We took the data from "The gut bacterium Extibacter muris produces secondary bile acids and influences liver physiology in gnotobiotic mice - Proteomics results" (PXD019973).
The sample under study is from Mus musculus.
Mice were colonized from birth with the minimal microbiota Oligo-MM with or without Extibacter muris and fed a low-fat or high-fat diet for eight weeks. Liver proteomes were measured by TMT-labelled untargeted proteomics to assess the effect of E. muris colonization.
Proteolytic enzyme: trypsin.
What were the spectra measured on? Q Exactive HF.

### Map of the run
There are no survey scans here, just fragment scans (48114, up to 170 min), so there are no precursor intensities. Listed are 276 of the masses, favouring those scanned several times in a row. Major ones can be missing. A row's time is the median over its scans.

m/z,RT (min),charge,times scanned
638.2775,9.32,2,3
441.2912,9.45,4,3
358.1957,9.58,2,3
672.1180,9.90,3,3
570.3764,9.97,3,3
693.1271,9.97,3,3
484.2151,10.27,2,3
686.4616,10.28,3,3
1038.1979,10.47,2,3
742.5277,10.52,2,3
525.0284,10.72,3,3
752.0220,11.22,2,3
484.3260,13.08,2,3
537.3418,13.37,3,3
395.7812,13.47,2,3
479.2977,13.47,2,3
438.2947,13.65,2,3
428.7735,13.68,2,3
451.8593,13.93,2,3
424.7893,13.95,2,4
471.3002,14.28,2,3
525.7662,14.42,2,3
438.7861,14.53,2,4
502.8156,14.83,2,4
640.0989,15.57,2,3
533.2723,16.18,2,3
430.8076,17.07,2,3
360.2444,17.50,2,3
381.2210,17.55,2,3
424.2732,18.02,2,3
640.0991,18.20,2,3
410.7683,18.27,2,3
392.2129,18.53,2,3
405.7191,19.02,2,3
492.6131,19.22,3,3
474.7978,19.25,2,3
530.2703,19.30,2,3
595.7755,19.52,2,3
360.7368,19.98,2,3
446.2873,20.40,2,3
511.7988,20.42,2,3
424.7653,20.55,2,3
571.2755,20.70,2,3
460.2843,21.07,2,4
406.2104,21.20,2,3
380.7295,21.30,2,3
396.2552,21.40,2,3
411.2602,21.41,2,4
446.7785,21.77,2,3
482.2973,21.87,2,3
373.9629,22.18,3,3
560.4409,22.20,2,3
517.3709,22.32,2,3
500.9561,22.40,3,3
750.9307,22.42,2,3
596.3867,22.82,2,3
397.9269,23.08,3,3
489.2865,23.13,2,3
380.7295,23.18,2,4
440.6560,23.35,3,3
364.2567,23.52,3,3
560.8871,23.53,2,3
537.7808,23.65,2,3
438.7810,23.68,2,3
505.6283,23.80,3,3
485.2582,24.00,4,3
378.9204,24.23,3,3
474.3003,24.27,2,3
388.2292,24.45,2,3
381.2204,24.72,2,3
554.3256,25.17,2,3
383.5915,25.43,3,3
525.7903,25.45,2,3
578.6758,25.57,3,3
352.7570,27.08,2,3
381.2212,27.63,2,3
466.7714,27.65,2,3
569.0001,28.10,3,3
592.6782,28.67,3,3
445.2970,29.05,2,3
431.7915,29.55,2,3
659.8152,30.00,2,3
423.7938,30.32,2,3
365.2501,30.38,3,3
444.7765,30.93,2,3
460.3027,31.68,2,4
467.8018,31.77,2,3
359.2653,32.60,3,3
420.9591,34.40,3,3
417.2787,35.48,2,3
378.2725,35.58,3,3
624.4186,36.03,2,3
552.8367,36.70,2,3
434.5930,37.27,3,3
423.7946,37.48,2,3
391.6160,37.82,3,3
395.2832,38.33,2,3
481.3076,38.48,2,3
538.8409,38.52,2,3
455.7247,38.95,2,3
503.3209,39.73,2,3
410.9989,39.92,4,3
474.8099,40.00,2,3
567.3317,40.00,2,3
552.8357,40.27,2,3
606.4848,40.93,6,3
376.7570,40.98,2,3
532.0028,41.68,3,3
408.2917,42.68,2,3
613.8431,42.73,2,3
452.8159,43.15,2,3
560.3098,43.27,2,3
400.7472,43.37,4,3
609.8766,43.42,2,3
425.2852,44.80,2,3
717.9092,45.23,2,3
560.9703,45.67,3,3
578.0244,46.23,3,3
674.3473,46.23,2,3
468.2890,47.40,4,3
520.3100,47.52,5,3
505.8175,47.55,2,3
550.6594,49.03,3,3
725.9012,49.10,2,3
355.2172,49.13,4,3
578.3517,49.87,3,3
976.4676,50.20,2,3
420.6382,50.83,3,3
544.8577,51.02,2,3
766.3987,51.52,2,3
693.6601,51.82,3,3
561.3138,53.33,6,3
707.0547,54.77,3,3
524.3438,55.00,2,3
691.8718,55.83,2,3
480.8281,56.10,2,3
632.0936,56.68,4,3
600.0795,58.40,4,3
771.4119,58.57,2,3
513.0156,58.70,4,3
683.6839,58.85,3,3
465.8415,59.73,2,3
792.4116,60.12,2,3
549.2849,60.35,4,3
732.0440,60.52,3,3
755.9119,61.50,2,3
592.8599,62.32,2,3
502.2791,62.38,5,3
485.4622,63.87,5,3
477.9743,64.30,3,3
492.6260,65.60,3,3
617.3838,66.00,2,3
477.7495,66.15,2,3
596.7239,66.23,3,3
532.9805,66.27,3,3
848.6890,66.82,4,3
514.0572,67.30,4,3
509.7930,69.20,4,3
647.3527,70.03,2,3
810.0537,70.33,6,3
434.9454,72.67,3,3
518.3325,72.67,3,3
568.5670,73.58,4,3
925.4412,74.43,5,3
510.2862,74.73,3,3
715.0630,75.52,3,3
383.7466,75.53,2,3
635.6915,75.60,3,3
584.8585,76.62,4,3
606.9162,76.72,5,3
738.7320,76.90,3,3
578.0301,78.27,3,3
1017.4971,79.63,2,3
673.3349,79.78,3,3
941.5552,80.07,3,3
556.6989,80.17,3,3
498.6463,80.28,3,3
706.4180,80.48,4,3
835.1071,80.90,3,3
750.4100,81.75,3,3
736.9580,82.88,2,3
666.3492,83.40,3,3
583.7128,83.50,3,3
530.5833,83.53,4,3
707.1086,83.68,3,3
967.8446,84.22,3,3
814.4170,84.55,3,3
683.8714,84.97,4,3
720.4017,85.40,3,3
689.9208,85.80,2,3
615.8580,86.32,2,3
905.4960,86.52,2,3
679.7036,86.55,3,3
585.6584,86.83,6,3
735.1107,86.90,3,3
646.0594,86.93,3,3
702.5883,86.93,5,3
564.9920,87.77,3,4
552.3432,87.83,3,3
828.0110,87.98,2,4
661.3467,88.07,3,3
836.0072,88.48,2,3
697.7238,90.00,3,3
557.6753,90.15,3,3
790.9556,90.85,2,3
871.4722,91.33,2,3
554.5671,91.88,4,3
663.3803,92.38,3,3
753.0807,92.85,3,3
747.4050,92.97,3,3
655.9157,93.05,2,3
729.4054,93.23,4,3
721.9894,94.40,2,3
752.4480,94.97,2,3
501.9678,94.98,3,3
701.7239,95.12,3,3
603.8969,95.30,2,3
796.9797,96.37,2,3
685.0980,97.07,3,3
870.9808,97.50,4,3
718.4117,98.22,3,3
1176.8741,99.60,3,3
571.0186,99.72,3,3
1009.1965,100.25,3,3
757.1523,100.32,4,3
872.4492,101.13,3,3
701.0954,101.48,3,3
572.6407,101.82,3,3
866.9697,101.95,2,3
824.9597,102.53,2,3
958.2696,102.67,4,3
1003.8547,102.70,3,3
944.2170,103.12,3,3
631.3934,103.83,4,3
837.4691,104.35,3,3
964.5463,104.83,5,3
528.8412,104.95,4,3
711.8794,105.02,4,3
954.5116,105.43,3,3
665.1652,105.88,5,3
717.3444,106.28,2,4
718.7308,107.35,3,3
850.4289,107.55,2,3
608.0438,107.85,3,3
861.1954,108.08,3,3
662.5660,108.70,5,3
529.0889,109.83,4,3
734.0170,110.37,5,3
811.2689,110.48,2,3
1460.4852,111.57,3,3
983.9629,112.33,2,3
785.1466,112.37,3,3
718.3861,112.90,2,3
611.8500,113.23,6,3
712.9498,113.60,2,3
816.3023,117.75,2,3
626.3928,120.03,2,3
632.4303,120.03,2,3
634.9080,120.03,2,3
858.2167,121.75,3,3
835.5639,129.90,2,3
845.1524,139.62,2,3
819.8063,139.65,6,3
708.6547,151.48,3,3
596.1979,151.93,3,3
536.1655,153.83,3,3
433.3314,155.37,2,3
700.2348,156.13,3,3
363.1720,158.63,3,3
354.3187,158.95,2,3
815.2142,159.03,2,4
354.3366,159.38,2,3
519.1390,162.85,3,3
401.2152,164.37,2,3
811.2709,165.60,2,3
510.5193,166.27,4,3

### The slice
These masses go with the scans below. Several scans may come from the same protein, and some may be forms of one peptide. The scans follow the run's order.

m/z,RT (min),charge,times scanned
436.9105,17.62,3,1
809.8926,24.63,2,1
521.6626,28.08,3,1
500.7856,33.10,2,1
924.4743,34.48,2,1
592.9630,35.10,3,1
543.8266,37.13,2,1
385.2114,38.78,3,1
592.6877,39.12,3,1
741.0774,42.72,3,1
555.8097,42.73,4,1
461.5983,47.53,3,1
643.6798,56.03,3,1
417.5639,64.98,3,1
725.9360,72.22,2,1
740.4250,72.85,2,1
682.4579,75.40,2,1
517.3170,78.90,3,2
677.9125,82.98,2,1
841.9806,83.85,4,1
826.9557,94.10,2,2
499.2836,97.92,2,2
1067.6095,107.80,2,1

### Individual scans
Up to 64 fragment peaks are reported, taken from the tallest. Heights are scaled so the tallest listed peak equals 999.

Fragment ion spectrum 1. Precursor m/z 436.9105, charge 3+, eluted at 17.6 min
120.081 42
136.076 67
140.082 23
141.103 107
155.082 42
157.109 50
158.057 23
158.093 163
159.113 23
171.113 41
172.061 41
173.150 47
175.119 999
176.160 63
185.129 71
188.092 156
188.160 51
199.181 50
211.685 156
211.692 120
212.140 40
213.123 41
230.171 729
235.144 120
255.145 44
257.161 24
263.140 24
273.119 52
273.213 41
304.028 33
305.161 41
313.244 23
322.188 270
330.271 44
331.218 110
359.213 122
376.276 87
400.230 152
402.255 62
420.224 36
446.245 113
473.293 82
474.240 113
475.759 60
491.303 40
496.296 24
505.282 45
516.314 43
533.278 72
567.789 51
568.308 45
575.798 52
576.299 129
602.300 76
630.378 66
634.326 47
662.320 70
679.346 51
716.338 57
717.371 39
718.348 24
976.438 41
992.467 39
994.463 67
Ions assigned: 175.119 -> y1 +R, 475.759 -> y6^2, 359.213 -> b1 +[TMT6plex]-E, 446.245 -> b2 +S, 533.278 -> b3 +S, 662.320 -> b4 +E, 157.109 -> y1-H2O, 158.093 -> y1-NH3, 273.119 -> y2-NH3, 630.378 -> y3-NH3, 331.218 -> a1, 505.282 -> a3, 634.326 -> a4, 230.171 -> cleaved tag
Peptide candidates:
- [TMT6plex]-ESSEK[TMT6plex]DR (confidence 98%)
From: RNA-binding protein with serine-rich domain 1 (Rnps1, Q99M28)

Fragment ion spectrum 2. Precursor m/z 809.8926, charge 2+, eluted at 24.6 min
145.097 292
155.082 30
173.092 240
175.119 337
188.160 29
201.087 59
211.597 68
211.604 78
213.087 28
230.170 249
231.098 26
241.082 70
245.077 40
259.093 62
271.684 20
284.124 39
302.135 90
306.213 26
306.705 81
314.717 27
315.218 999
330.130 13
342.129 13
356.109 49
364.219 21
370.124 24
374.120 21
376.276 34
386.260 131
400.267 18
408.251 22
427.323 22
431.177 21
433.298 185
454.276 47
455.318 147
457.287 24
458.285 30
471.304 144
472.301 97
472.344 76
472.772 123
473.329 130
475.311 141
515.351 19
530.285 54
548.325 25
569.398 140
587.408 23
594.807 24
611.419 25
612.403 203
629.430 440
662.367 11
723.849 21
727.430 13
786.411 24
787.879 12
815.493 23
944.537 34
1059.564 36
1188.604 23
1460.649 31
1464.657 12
Ions assigned: 175.119 -> y1 +R, 629.430 -> y3 +PK[TMT6plex], 815.493 -> y5 +AD, 944.537 -> y6 +E, 472.772 -> y6^2, 1059.564 -> y7 +D, 530.285 -> y7^2, 1188.604 -> y8 +E, 594.807 -> y8^2, 723.849 -> y10^2 +EE, 173.092 -> b2 +TA, 302.135 -> b3 +E, 431.177 -> b4 +E, 515.351 -> y2-NH3, 611.419 -> y3-H2O, 612.403 -> y3-NH3, 727.430 -> y4-NH3, 155.082 -> b2-H2O, 284.124 -> b3-H2O, 145.097 -> a2, 330.130 -> int(AEE), 356.109 -> int(EED-H2O), 374.120 -> int(EED), 230.170 -> cleaved tag
Peptide candidates:
- TAEEEDEADPK[TMT6plex]R (confidence 99%)
From: Ptms protein (Ptms, Q66JR8)

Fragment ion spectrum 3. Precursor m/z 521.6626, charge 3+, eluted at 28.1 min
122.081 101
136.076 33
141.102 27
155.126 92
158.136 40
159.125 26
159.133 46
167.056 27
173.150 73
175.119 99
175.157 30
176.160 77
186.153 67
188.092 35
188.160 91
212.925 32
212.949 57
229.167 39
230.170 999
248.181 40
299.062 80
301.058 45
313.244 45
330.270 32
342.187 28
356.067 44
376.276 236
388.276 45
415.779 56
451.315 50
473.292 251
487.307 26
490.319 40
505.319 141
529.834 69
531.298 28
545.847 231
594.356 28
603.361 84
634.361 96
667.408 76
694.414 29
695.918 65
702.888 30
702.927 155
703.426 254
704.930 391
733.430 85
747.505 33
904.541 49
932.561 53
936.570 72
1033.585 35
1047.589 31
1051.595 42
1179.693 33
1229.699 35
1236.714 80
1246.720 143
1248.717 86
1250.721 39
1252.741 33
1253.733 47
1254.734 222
Ions assigned: 376.276 -> y1 +K[TMT6plex], 505.319 -> y2 +E, 634.361 -> y3 +E, 733.430 -> y4 +V, 545.847 -> y5^2 +K[TMT6plex], 603.361 -> y6^2 +D, 473.292 -> b2 +K[TMT6plex]D, 415.779 -> b3^2 +K[TMT6plex], 529.834 -> b5^2 +VE, 594.356 -> b6^2 +E, 487.307 -> y2-H2O, 330.270 -> a1, 230.170 -> cleaved tag
Peptide candidates:
- K[TMT6plex]DK[TMT6plex]VEEK[TMT6plex] (confidence 55%)
- [TMT6plex]-KDK[TMT6plex]VEEK[TMT6plex] (confidence 40%)
From: Ptms protein (Ptms, Q66JR8)

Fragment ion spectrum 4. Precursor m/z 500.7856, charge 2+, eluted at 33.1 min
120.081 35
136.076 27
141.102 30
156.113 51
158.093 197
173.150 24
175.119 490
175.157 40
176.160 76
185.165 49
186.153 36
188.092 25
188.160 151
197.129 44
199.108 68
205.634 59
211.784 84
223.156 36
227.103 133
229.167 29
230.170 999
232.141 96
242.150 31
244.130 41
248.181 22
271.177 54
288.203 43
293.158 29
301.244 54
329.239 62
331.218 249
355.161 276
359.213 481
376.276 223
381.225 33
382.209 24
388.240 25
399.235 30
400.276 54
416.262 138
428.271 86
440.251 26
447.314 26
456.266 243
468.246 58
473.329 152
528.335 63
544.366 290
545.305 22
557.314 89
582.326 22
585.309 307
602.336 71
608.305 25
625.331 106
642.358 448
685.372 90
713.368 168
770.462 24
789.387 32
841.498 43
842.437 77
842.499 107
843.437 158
Ions assigned: 175.119 -> y1 +R, 232.141 -> y2 +G, 416.262 -> y4 +AL, 545.305 -> y5 +E, 642.358 -> y6 +P, 359.213 -> b1 +[TMT6plex]-E, 456.266 -> b2 +P, 585.309 -> b3 +E, 158.093 -> y1-NH3, 399.235 -> y4-NH3, 625.331 -> y6-NH3, 331.218 -> a1, 428.271 -> a2, 557.314 -> a3, 199.108 -> int(PE-CO), 227.103 -> int(PE), 242.150 -> int(ALG), 468.246 -> int(PEALG), 230.170 -> cleaved tag
Peptide candidates:
- [TMT6plex]-EPEALGR (confidence 95%)
From: Taste receptor cell protein 1 (Trcg1, Q58Y74)

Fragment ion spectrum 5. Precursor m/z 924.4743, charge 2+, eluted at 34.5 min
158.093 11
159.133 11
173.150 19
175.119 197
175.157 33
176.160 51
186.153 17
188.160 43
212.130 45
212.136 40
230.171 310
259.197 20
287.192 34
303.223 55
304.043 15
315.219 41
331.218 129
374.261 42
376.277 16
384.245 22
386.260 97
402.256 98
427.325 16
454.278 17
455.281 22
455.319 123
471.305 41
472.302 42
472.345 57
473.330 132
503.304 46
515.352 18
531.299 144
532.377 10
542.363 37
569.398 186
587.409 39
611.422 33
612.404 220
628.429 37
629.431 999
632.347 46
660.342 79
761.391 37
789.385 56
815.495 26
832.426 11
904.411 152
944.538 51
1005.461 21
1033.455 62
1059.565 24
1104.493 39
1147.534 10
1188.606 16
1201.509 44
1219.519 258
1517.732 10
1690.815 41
Against scan 2, this peptide measures about 229.16 Da heavier. Recurring here: that scan's y1, y3, y5, y6, y7 and y8. Shifted by that mass: that scan's b2 to 402.256, b3 to 531.299, b4 to 660.342.
Ions assigned: 175.119 -> y1 +R, 532.377 -> y2 +K[TMT6plex], 629.431 -> y3 +P, 815.495 -> y5 +AD, 944.538 -> y6 +E, 1059.565 -> y7 +D, 1188.606 -> y8 +E, 1517.732 -> y11 +AEE, 331.218 -> b1 +[TMT6plex]-T, 402.256 -> b2 +A, 531.299 -> b3 +E, 660.342 -> b4 +E, 789.385 -> b5 +E, 904.411 -> b6 +D, 1033.455 -> b7 +E, 1104.493 -> b8 +A, 1219.519 -> b9 +D, 158.093 -> y1-NH3, 515.352 -> y2-NH3, 611.422 -> y3-H2O, 612.404 -> y3-NH3, 384.245 -> b2-H2O, 1201.509 -> b9-H2O, 303.223 -> a1, 374.261 -> a2, 503.304 -> a3, 632.347 -> a4, 761.391 -> a5, 1005.461 -> a7, 427.325 -> int(PK[TMT6plex]-CO), 455.319 -> int(PK[TMT6plex]), 230.171 -> cleaved tag
Peptide candidates:
- [TMT6plex]-TAEEEDEADPK[TMT6plex]R (confidence 99%)
From: Ptms protein (Ptms, Q66JR8)

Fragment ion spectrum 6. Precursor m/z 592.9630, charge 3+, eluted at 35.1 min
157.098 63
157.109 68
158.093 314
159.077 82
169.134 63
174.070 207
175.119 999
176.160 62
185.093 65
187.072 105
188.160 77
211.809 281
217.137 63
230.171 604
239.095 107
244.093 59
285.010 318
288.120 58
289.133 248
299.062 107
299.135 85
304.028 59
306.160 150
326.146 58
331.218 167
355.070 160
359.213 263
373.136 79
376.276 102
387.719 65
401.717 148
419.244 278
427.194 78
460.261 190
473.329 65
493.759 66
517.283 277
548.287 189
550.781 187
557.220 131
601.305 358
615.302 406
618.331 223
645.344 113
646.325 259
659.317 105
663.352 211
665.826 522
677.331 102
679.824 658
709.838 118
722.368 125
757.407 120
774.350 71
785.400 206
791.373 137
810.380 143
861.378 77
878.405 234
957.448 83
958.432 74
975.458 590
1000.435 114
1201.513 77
Ions assigned: 175.119 -> y1 +R, 306.160 -> y2 +M, 419.244 -> y3 +I, 548.287 -> y4 +E, 677.331 -> y5 +E, 791.373 -> y6 +N, 878.405 -> y7 +S, 975.458 -> y8 +P, 659.317 -> y11^2 +GER, 709.838 -> y12^2 +T, 359.213 -> b1 +[TMT6plex]-E, 460.261 -> b2 +T, 517.283 -> b3 +G, 646.325 -> b4 +E, 401.717 -> b5^2 +R, 493.759 -> b7^2 +PS, 550.781 -> b8^2 +N, 615.302 -> b9^2 +E, 679.824 -> b10^2 +E, 157.109 -> y1-H2O, 158.093 -> y1-NH3, 289.133 -> y2-NH3, 774.350 -> y6-NH3, 861.378 -> y7-NH3, 957.448 -> y8-H2O, 958.432 -> y8-NH3, 785.400 -> b5-NH3, 331.218 -> a1, 618.331 -> a4, 157.098 -> int(PS-CO), 159.077 -> int(TG), 185.093 -> int(PS), 187.072 -> int(GE), 244.093 -> int(NE), 288.120 -> int(TGE), 299.135 -> int(PSN), 373.136 -> int(NEE), 557.220 -> int(PSNEE), 230.171 -> cleaved tag
Peptide candidates:
- [TMT6plex]-ETGERPSNEEIMR (confidence 99%)
From: Mitochondrial proton/calcium exchanger protein (Letm1, Q9Z2I0)

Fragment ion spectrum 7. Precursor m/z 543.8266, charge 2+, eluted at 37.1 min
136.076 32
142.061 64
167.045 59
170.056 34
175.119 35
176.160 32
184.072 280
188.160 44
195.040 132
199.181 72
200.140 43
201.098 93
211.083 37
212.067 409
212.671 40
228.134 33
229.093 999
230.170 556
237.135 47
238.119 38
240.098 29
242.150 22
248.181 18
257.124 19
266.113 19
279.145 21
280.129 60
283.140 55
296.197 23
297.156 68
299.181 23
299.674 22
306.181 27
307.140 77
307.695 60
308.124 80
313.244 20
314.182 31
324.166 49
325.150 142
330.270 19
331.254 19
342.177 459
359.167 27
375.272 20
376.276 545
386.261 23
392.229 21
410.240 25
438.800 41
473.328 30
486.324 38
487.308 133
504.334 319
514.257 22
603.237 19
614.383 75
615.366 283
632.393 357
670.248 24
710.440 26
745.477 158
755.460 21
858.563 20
Ions assigned: 376.276 -> y1 +K[TMT6plex], 504.334 -> y2 +Q, 632.393 -> y3 +Q, 745.477 -> y4 +I, 858.563 -> y5 +L, 229.093 -> b2 +NN, 342.177 -> b3 +L, 486.324 -> y2-H2O, 487.308 -> y2-NH3, 614.383 -> y3-H2O, 615.366 -> y3-NH3, 211.083 -> b2-H2O, 212.067 -> b2-NH3, 324.166 -> b3-H2O, 325.150 -> b3-NH3, 201.098 -> a2, 314.182 -> a3, 200.140 -> int(NL-CO), 228.134 -> int(NL), 242.150 -> int(IQ), 257.124 -> int(QQ), 230.170 -> cleaved tag
Peptide candidates:
- NNLIQQK[TMT6plex] (confidence 99%)
From: Muscleblind-like protein 1 (Mbnl1, Q9JKP5) (or a close relative)

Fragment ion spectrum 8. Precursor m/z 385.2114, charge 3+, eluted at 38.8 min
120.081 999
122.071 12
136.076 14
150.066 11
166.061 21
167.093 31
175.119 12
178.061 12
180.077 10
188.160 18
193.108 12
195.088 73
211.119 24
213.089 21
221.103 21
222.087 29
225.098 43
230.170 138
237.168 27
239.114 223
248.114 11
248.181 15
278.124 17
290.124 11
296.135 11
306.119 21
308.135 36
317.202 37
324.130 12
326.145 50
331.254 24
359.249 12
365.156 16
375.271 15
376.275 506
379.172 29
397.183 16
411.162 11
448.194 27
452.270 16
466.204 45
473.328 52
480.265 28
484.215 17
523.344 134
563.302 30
Ions assigned: 376.275 -> y1 +K[TMT6plex], 523.344 -> y2 +F, 239.114 -> b2 +TH, 326.145 -> b3 +S, 397.183 -> b4 +A, 484.215 -> b5 +S, 359.249 -> y1-NH3, 221.103 -> b2-H2O, 308.135 -> b3-H2O, 379.172 -> b4-H2O, 466.204 -> b5-H2O, 211.119 -> a2, 225.098 -> int(HS), 278.124 -> int(HSA-H2O), 296.135 -> int(HSA), 120.081 -> F immonium, 230.170 -> cleaved tag
Peptide candidates:
- THSASFFK[TMT6plex] (confidence 99%)
From: D-dopachrome decarboxylase (Ddt, O35215)

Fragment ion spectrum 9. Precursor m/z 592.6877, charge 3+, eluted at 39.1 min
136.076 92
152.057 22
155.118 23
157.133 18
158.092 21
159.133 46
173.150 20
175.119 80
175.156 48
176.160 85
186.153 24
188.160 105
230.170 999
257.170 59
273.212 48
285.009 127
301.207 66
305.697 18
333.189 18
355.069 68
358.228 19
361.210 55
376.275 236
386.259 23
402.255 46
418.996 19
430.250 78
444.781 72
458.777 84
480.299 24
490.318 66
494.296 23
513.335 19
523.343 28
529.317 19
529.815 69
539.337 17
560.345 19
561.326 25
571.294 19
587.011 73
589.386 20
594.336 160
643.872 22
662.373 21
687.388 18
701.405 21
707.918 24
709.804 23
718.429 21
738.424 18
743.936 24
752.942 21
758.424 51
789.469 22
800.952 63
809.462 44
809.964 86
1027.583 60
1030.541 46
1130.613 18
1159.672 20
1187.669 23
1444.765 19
Ions assigned: 490.318 -> y2 +K[TMT6plex]N, 589.386 -> y3 +V, 718.429 -> y4 +E, 789.469 -> y5 +A, 738.424 -> y9^2, 301.207 -> b1 +[TMT6plex]-A, 430.250 -> b2 +E, 458.777 -> b4^2 +K[TMT6plex]E, 494.296 -> b5^2 +A, 529.815 -> b6^2 +A, 1187.669 -> b7 +E, 594.336 -> b7^2, 643.872 -> b8^2 +V, 701.405 -> y4-NH3, 273.212 -> a1, 402.255 -> a2, 1159.672 -> a7, 587.011 -> parent-NH3^3, 687.388 -> int(EK[TMT6plex]EA), 230.170 -> cleaved tag
Peptide candidates:
- [TMT6plex]-AEK[TMT6plex]EAAEVK[TMT6plex]N (confidence 99%)
From: Mitochondrial proton/calcium exchanger protein (Letm1, Q9Z2I0)

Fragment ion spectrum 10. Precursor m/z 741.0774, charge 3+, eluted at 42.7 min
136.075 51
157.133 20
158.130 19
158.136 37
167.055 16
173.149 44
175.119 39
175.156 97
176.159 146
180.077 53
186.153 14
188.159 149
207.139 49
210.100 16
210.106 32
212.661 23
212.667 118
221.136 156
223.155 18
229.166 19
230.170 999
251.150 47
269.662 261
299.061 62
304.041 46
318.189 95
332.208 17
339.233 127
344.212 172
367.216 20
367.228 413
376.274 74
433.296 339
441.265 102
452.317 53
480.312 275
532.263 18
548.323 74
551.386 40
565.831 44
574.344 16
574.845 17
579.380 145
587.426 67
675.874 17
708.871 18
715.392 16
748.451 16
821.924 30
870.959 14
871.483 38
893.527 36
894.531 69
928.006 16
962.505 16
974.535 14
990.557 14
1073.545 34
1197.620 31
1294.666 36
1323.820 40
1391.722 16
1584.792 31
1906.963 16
Ions assigned: 376.274 -> y1 +K[TMT6plex], 433.296 -> y2 +G, 548.323 -> y3 +D, 574.344 -> y6^2 +QNK[TMT6plex], 870.959 -> y11^2, 367.228 -> b1 +[TMT6plex]-H, 480.312 -> b2 +L, 579.380 -> b3 +V, 871.483 -> b5 +YE, 1073.545 -> b7 +SD, 565.831 -> y6-NH3^2, 339.233 -> a1, 452.317 -> a2, 551.386 -> a3, 715.392 -> int(DQNK[TMT6plex]), 136.075 -> Y immonium, 230.170 -> cleaved tag, 574.845 -> y6^2 isotope
Peptide candidates:
- [TMT6plex]-HLVYESDQNK[TMT6plex]DGK[TMT6plex] isolated at M+1 (confidence 75%)
- [TMT6plex]-HLVYESDQN[Deamidated]K[TMT6plex]DGK[TMT6plex] (confidence 10%)
From: Calumenin (Calu, O35887)

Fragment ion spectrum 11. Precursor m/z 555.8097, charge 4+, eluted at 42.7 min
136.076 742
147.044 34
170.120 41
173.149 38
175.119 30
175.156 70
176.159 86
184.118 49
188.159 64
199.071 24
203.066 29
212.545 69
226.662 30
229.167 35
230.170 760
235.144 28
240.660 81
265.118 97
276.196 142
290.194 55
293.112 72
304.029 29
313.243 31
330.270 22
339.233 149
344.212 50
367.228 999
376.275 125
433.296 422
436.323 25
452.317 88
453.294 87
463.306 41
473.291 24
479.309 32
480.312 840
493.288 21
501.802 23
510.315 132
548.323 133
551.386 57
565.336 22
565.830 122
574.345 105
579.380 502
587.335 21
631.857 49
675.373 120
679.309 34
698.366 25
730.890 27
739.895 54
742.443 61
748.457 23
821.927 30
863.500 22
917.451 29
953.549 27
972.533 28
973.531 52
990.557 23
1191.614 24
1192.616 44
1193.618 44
Ions assigned: 376.275 -> y1 +K[TMT6plex], 433.296 -> y2 +G, 548.323 -> y3 +D, 453.294 -> y4^2 +K[TMT6plex], 510.315 -> y5^2 +N, 574.345 -> y6^2 +Q, 631.857 -> y7^2 +D, 675.373 -> y8^2 +S, 739.895 -> y9^2 +E, 367.228 -> b1 +[TMT6plex]-H, 184.118 -> b1^2, 480.312 -> b2 +L, 240.660 -> b2^2, 579.380 -> b3 +V, 290.194 -> b3^2, 742.443 -> b4 +Y, 501.802 -> y5-NH3^2, 565.336 -> y6-H2O^2, 565.830 -> y6-NH3^2, 730.890 -> y9-H2O^2, 339.233 -> a1, 452.317 -> a2, 551.386 -> a3, 203.066 -> int(SD), 265.118 -> int(YE-CO), 293.112 -> int(YE), 473.291 -> int(K[TMT6plex]D), 587.335 -> int(NK[TMT6plex]D), 136.076 -> Y immonium, 230.170 -> cleaved tag
Peptide candidates:
- [TMT6plex]-HLVYESDQNK[TMT6plex]DGK[TMT6plex] (confidence 99%)
From: Calumenin (Calu, O35887)

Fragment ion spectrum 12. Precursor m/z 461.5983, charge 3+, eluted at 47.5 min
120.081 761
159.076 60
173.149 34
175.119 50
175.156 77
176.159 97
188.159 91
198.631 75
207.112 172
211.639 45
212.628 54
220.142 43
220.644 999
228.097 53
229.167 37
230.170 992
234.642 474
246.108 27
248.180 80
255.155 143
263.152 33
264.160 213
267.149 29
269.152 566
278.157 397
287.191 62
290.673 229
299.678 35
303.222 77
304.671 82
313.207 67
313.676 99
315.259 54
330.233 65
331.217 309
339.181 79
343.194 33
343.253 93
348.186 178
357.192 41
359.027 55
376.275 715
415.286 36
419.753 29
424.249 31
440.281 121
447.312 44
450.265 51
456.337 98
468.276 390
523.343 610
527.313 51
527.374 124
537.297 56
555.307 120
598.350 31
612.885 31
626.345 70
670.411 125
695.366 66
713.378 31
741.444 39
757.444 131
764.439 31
Compared with scan 8, this peptide measures about 229.16 Da heavier. The peaks in common include that scan's y1 and y2. Moved by the same mass: that scan's b2 to 468.276, b3 to 555.307, b4 to 626.345, b5 to 713.378.
Ions assigned: 376.275 -> y1 +K[TMT6plex], 523.343 -> y2 +F, 670.411 -> y3 +F, 757.444 -> y4 +S, 331.217 -> b1 +[TMT6plex]-T, 468.276 -> b2 +H, 234.642 -> b2^2, 555.307 -> b3 +S, 278.157 -> b3^2, 626.345 -> b4 +A, 313.676 -> b4^2, 713.378 -> b5 +S, 357.192 -> b5^2, 450.265 -> b2-H2O, 537.297 -> b3-H2O, 269.152 -> b3-H2O^2, 304.671 -> b4-H2O^2, 695.366 -> b5-H2O, 348.186 -> b5-H2O^2, 303.222 -> a1, 440.281 -> a2, 527.313 -> a3, 598.350 -> a4, 159.076 -> int(SA), 228.097 -> int(SAS-H2O), 246.108 -> int(SAS), 120.081 -> F immonium, 230.170 -> cleaved tag
Peptide candidates:
- [TMT6plex]-THSASFFK[TMT6plex] (confidence 99%)
From: D-dopachrome decarboxylase (Ddt, O35215)

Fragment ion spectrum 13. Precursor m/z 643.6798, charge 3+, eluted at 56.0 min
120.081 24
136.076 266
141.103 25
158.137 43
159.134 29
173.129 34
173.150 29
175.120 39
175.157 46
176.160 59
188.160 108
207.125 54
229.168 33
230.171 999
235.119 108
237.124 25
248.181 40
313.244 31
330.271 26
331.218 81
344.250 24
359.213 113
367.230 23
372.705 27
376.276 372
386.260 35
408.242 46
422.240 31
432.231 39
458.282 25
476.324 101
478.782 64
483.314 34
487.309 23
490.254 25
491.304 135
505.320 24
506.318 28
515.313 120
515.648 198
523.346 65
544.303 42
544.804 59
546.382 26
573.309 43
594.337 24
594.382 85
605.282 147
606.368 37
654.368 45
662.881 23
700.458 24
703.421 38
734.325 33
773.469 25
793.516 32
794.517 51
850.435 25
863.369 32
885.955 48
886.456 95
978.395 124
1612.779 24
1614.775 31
Ions assigned: 376.276 -> y1 +K[TMT6plex], 523.346 -> y2 +F, 594.382 -> y3 +A, 476.324 -> y4^2 +K[TMT6plex], 662.881 -> y7^2 +EED, 359.213 -> b1 +[TMT6plex]-E, 490.254 -> b2 +M, 605.282 -> b3 +D, 734.325 -> b4 +E, 863.369 -> b5 +E, 978.395 -> b6 +D, 506.318 -> y2-NH3, 654.368 -> y7-NH3^2, 331.218 -> a1, 120.081 -> F immonium, 230.171 -> cleaved tag
Peptide candidates:
- [TMT6plex]-EMDEEDK[TMT6plex]AFK[TMT6plex] (confidence 99%)
From: Translation machinery-associated protein 7 (Tma7, Q8K003)

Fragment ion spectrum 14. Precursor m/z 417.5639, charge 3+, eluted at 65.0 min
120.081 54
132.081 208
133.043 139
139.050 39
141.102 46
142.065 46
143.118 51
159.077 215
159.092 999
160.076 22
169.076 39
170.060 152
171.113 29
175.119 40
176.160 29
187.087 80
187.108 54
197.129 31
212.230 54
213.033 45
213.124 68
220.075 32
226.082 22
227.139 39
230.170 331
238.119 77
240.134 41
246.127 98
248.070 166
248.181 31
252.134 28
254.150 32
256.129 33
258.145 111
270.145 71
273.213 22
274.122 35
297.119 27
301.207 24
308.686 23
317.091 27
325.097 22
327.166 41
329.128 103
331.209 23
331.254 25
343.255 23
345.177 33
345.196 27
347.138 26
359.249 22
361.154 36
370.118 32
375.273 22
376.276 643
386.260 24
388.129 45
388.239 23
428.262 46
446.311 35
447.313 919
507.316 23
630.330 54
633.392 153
Ions assigned: 376.276 -> y1 +K[TMT6plex], 447.313 -> y2 +A, 633.392 -> y3 +W, 159.077 -> b2 +SA, 258.145 -> b3 +V, 345.177 -> b4 +S, 359.249 -> y1-NH3, 308.686 -> y3-NH3^2, 240.134 -> b3-H2O, 327.166 -> b4-H2O, 143.118 -> int(AV-CO), 171.113 -> int(AV), 187.108 -> int(VS), 220.075 -> int(SC[Carbamidomethyl]-CO), 246.127 -> int(C[Carbamidomethyl]L-CO), 248.070 -> int(SC[Carbamidomethyl]), 274.122 -> int(C[Carbamidomethyl]L), 329.128 -> int(VSC[Carbamidomethyl]-H2O), 347.138 -> int(VSC[Carbamidomethyl]), 361.154 -> int(SC[Carbamidomethyl]L), 133.043 -> C(cam) immonium, 159.092 -> W immonium, 230.170 -> cleaved tag
Peptide candidates:
- SAVSC[Carbamidomethyl]LWAK[TMT6plex] (confidence 99%)
From: Hemoglobin subunit beta-2 (Hbb-b2, P02089) (or a close relative)

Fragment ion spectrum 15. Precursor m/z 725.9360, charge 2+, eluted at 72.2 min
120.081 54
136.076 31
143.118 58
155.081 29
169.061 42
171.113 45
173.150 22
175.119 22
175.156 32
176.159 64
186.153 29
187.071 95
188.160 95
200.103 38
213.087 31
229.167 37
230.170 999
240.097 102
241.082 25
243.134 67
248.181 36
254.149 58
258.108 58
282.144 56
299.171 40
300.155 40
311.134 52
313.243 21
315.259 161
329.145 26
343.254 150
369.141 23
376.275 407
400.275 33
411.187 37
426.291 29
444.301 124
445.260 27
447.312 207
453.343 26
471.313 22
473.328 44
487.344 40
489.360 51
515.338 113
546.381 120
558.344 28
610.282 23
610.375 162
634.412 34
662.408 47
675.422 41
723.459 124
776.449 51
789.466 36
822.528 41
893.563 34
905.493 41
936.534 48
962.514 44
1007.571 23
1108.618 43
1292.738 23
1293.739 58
Ions assigned: 376.275 -> y1 +K[TMT6plex], 489.360 -> y2 +L, 546.381 -> y3 +G, 675.422 -> y4 +E, 789.466 -> y5 +N, 936.534 -> y6 +F, 1007.571 -> y7 +A, 1108.618 -> y8 +T, 343.254 -> b1 +[TMT6plex]-I, 444.301 -> b2 +T, 515.338 -> b3 +A, 662.408 -> b4 +F, 776.449 -> b5 +N, 905.493 -> b6 +E, 962.514 -> b7 +G, 426.291 -> b2-H2O, 315.259 -> a1, 487.344 -> a3, 634.412 -> a4, 282.144 -> int(EGL-H2O), 300.155 -> int(EGL), 120.081 -> F immonium, 230.170 -> cleaved tag
Peptide candidates:
- [TMT6plex]-ITAFNEGLK[TMT6plex] (confidence 99%)
From: Hemoglobin subunit beta-2 (Hbb-b2, P02089) (or a close relative)

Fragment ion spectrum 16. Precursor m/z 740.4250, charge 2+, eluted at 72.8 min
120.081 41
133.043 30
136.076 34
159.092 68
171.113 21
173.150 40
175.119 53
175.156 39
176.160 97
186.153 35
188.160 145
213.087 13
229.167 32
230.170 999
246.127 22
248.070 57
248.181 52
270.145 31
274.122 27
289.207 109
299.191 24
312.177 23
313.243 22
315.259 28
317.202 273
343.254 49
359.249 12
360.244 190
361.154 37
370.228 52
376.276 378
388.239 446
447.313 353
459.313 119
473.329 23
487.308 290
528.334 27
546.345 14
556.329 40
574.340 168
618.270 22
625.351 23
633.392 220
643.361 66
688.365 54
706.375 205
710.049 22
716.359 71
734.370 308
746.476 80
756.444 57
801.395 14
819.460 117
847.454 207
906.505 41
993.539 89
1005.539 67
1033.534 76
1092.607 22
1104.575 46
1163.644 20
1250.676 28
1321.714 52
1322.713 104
Compared with scan 14, the neutral mass is about 229.17 Da heavier. The peaks in common include scan 14's y1, y2 and y3. Moved by the same mass: scan 14's b2 to 388.239, b3 to 487.308, b4 to 574.340.
Ions assigned: 376.276 -> y1 +K[TMT6plex], 447.313 -> y2 +A, 633.392 -> y3 +W, 746.476 -> y4 +L, 906.505 -> y5 +C[Carbamidomethyl], 993.539 -> y6 +S, 1092.607 -> y7 +V, 1163.644 -> y8 +A, 317.202 -> b1 +[TMT6plex]-S, 388.239 -> b2 +A, 487.308 -> b3 +V, 574.340 -> b4 +S, 734.370 -> b5 +C[Carbamidomethyl], 847.454 -> b6 +L, 1033.534 -> b7 +W, 1104.575 -> b8 +A, 359.249 -> y1-NH3, 370.228 -> b2-H2O, 556.329 -> b4-H2O, 716.359 -> b5-H2O, 289.207 -> a1, 360.244 -> a2, 459.313 -> a3, 546.345 -> a4, 706.375 -> a5, 819.460 -> a6, 1005.539 -> a7, 171.113 -> int(AV), 246.127 -> int(C[Carbamidomethyl]L-CO), 248.070 -> int(SC[Carbamidomethyl]), 274.122 -> int(C[Carbamidomethyl]L), 361.154 -> int(SC[Carbamidomethyl]L), 133.043 -> C(cam) immonium, 159.092 -> W immonium, 230.170 -> cleaved tag
Peptide candidates:
- [TMT6plex]-SAVSC[Carbamidomethyl]LWAK[TMT6plex] (confidence 99%)
From: Hemoglobin subunit beta-2 (Hbb-b2, P02089) (or a close relative)

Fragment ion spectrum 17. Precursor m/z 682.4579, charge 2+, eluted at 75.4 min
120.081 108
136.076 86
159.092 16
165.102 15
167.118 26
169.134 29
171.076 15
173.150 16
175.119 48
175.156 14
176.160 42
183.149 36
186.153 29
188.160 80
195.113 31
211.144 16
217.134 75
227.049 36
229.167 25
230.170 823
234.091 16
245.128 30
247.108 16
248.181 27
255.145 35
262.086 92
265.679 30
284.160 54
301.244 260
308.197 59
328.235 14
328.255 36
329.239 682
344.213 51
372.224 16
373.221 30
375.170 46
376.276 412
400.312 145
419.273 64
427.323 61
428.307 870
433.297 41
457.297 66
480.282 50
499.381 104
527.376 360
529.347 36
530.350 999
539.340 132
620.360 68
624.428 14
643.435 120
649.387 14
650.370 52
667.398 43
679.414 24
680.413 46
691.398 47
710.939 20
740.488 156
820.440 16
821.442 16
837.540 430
Ions assigned: 376.276 -> y1 +K[TMT6plex], 433.297 -> y2 +G, 530.350 -> y3 +P, 643.435 -> y4 +L, 740.488 -> y5 +P, 837.540 -> y6 +P, 419.273 -> y6^2, 329.239 -> b1 +[TMT6plex]-V, 428.307 -> b2 +V, 527.376 -> b3 +V, 624.428 -> b4 +P, 301.244 -> a1, 400.312 -> a2, 499.381 -> a3, 167.118 -> int(PP-CO), 183.149 -> int(PL-CO), 195.113 -> int(PP), 211.144 -> int(PL), 308.197 -> int(PPL), 230.170 -> cleaved tag
Peptide candidates:
- [TMT6plex]-VVVPPLPGK[TMT6plex] (confidence 99%)
From: Sorting nexin-3 (Snx3, O70492)

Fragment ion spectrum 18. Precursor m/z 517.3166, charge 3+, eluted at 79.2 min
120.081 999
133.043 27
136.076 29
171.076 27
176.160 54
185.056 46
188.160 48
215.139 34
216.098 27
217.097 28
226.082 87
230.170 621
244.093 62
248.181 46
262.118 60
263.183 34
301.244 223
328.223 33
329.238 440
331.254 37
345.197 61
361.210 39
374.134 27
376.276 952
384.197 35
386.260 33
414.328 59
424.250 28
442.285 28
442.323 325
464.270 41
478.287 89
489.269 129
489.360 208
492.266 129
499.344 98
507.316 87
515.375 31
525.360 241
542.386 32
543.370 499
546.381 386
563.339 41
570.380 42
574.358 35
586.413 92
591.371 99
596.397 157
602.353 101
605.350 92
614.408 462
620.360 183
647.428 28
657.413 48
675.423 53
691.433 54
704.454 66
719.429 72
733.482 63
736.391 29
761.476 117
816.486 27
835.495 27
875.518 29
Compared with scan 15, the neutral mass is about 99.07 Da heavier. The peaks in common include that scan's y1, y2, y3 and y4. Moved by the same mass: scan 15's b1 to 442.323 (b2 here), b2 to 543.370 (b3 here), b3 to 614.408 (b4 here), b4 to 761.476 (b5 here), b5 to 875.518 (b6 here).
Ions assigned: 376.276 -> y1 +K[TMT6plex], 489.360 -> y2 +L, 546.381 -> y3 +G, 675.423 -> y4 +E, 329.238 -> b1 +[TMT6plex]-V, 442.323 -> b2 +I, 543.370 -> b3 +T, 614.408 -> b4 +A, 761.476 -> b5 +F, 875.518 -> b6 +N, 657.413 -> y4-H2O, 602.353 -> y9-H2O^2, 525.360 -> b3-H2O, 596.397 -> b4-H2O, 301.244 -> a1, 414.328 -> a2, 515.375 -> a3, 586.413 -> a4, 733.482 -> a5, 215.139 -> int(IT), 216.098 -> int(NE-CO), 226.082 -> int(NE-H2O), 244.093 -> int(NE), 262.118 -> int(FN), 120.081 -> F immonium, 230.170 -> cleaved tag
Peptide candidates:
- [TMT6plex]-VITAFNEGLK[TMT6plex] (confidence 99%)
From: Hemoglobin subunit beta-2 (Hbb-b2, P02089) (or a close relative)

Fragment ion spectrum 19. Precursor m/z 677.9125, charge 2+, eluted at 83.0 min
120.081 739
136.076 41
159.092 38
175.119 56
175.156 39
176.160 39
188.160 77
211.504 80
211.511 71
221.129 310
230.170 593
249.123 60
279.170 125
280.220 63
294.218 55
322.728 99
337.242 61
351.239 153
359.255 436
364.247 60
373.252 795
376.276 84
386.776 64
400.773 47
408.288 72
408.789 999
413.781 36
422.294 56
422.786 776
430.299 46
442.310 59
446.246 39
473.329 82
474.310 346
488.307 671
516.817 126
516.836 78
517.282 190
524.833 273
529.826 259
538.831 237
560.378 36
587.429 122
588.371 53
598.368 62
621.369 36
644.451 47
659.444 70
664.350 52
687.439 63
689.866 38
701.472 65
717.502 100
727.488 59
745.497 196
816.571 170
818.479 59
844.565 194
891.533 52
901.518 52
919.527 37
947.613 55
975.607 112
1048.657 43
Ions assigned: 279.170 -> y2 +FL, 587.429 -> b1 +[TMT6plex]-K[TMT6plex], 644.451 -> b2 +G, 745.497 -> b3 +T, 844.565 -> b4 +V, 422.786 -> b4^2, 975.607 -> b5 +M, 488.307 -> b5^2, 538.831 -> b6^2 +T, 727.488 -> b3-H2O, 413.781 -> b4-H2O^2, 529.826 -> b6-H2O^2, 717.502 -> a3, 816.571 -> a4, 947.613 -> a5, 120.081 -> F immonium, 230.170 -> cleaved tag
Peptide candidates:
- [TMT6plex]-K[TMT6plex]GTVMTFL (confidence 98%)
From: D-dopachrome decarboxylase (Ddt, O35215)

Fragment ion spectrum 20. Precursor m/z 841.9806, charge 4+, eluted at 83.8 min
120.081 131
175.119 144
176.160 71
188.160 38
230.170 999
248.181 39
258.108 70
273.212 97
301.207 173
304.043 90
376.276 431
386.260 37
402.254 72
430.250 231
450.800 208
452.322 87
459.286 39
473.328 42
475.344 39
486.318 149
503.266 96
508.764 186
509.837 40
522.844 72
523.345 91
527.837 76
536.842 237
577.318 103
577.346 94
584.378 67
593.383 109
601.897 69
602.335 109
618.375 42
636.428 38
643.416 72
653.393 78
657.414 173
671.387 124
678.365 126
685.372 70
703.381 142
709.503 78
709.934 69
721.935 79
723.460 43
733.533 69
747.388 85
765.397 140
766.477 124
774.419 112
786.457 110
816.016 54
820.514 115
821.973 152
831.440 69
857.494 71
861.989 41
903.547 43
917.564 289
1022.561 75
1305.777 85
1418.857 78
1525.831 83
Ions assigned: 175.119 -> y1 +R, 903.547 -> y5, 577.346 -> y7^2 +HL, 861.989 -> y12^2, 301.207 -> b1 +[TMT6plex]-A, 450.800 -> b4^2 +K[TMT6plex]LE, 486.318 -> b5^2 +A, 536.842 -> b6^2 +T, 593.383 -> b7^2 +L, 657.414 -> b8^2 +Q, 721.935 -> b9^2 +E, 786.457 -> b10^2 +E, 821.973 -> b11^2 +A, 857.494 -> b12^2 +A, 527.837 -> b6-H2O^2, 584.378 -> b7-H2O^2, 273.212 -> a1, 230.170 -> cleaved tag
Peptide candidates:
- [TMT6plex]-AK[TMT6plex]LEATLQEEAAIQQEHLEELK[TMT6plex]R (confidence 99%)
From: Mitochondrial proton/calcium exchanger protein (Letm1, Q9Z2I0)

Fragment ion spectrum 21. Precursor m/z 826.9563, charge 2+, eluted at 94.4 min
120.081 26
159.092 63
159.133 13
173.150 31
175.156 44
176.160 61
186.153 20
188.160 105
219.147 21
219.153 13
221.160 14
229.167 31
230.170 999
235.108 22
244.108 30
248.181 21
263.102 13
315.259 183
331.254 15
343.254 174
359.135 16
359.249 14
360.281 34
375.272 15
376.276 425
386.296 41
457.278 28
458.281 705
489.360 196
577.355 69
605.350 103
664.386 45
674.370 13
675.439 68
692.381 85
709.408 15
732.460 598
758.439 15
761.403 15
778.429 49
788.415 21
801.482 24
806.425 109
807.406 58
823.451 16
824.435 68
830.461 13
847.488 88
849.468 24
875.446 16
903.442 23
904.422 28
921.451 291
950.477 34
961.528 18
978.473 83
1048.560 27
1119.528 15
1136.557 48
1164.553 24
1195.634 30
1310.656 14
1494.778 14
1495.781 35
Ions assigned: no assignments
Peptide candidates: no confident match

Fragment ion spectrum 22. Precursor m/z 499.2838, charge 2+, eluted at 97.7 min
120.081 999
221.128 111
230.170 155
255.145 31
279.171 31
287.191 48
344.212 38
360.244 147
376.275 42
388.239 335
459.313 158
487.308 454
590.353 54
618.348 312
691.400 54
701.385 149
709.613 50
Relative to scan 19, the neutral mass is about 357.26 Da lighter. Shared peaks include scan 19's y2. Shifted by that mass: that scan's b2 to 287.191 (b1 here), b3 to 388.239 (b2 here), b4 to 487.308 (b3 here), b5 to 618.348 (b4 here).
Ions assigned: 279.171 -> y2 +FL, 287.191 -> b1 +[TMT6plex]-G, 388.239 -> b2 +T, 487.308 -> b3 +V, 618.348 -> b4 +M, 701.385 -> b5-H2O, 360.244 -> a2, 459.313 -> a3, 590.353 -> a4, 120.081 -> F immonium, 230.170 -> cleaved tag
Peptide candidates:
- [TMT6plex]-GTVMTFL (confidence 99%)
From: D-dopachrome decarboxylase (Ddt, O35215)

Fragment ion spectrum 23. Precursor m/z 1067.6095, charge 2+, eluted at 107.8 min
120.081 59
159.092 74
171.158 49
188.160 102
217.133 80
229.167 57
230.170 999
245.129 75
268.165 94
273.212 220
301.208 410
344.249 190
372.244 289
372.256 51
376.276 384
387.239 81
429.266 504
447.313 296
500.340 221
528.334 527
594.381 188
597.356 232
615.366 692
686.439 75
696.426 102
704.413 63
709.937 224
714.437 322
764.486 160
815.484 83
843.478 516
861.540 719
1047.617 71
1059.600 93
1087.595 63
Ions assigned: 376.276 -> y1 +K[TMT6plex], 447.313 -> y2 +A, 594.381 -> y3 +F, 764.486 -> y5 +GL, 861.540 -> y6 +P, 1047.617 -> y7 +W, 301.208 -> b1 +[TMT6plex]-A, 372.244 -> b2 +A, 429.266 -> b3 +G, 528.334 -> b4 +V, 615.366 -> b5 +S, 714.437 -> b6 +V, 843.478 -> b7 +E, 1087.595 -> b9 +PF, 597.356 -> b5-H2O, 696.426 -> b6-H2O, 273.212 -> a1, 344.249 -> a2, 500.340 -> a4, 686.439 -> a6, 815.484 -> a7, 1059.600 -> a9, 217.133 -> int(PF-CO), 245.129 -> int(PF), 268.165 -> int(PGL), 120.081 -> F immonium, 159.092 -> W immonium, 230.170 -> cleaved tag
Peptide candidates:
- [TMT6plex]-AAGVSVEPFWPGLFAK[TMT6plex] (confidence 99%)
From: Large ribosomal subunit protein P1 (Rplp1, P47955)

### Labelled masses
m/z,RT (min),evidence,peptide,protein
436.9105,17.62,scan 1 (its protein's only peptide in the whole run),[TMT6plex]-ESSEK[TMT6plex]DR,Rnps1 (rests on one peptide)
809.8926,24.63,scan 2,TAEEEDEADPK[TMT6plex]R,Ptms
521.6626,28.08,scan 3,K[TMT6plex]DK[TMT6plex]VEEK[TMT6plex] (site uncertain),Ptms
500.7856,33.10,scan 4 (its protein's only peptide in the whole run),[TMT6plex]-EPEALGR,Trcg1 (rests on one peptide)
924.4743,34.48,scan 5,[TMT6plex]-TAEEEDEADPK[TMT6plex]R,Ptms
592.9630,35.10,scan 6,[TMT6plex]-ETGERPSNEEIMR,Letm1
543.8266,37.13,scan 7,NNLIQQK[TMT6plex],Mbnl1 (or a close relative)
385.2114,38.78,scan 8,THSASFFK[TMT6plex],Ddt
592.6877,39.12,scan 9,[TMT6plex]-AEK[TMT6plex]EAAEVK[TMT6plex]N,Letm1
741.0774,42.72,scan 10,[TMT6plex]-HLVYESDQNK[TMT6plex]DGK[TMT6plex] isolated at M+1 (modification uncertain),Calu
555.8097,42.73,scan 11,[TMT6plex]-HLVYESDQNK[TMT6plex]DGK[TMT6plex],Calu
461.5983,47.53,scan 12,[TMT6plex]-THSASFFK[TMT6plex],Ddt
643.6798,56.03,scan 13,[TMT6plex]-EMDEEDK[TMT6plex]AFK[TMT6plex],Tma7
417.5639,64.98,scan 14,SAVSC[Carbamidomethyl]LWAK[TMT6plex],Hbb-b2 (or a close relative)
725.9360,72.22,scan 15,[TMT6plex]-ITAFNEGLK[TMT6plex],Hbb-b2 (or a close relative)
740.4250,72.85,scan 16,[TMT6plex]-SAVSC[Carbamidomethyl]LWAK[TMT6plex],Hbb-b2 (or a close relative)
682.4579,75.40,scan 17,[TMT6plex]-VVVPPLPGK[TMT6plex],Snx3
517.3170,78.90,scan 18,[TMT6plex]-VITAFNEGLK[TMT6plex],Hbb-b2 (or a close relative)
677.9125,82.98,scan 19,[TMT6plex]-K[TMT6plex]GTVMTFL,Ddt
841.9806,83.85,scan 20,[TMT6plex]-AK[TMT6plex]LEATLQEEAAIQQEHLEELK[TMT6plex]R,Letm1
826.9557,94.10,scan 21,not assigned,-
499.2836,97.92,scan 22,[TMT6plex]-GTVMTFL,Ddt
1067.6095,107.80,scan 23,[TMT6plex]-AAGVSVEPFWPGLFAK[TMT6plex],Rplp1

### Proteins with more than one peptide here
- Scans 2, 3 and 5: 2 peptides of Ptms protein (Ptms, Q66JR8). These scans cover residues 130-136 and 191-202 of its 211 residues.
- Scans 6, 9 and 20: 3 peptides of Mitochondrial proton/calcium exchanger protein (Letm1, Q9Z2I0). These scans cover residues 294-306, 463-485 and 729-738 of its 738 residues.
- Scans 8, 12, 19 and 22: 3 peptides of D-dopachrome decarboxylase (Ddt, O35215). These scans cover residues 76-83 and 111-118 of its 118 residues.
- Scans 14, 15, 16 and 18: 3 peptides of Hemoglobin subunit beta-2 (Hbb-b2, P02089). These scans cover residues 10-18 and 68-77 of its 147 residues.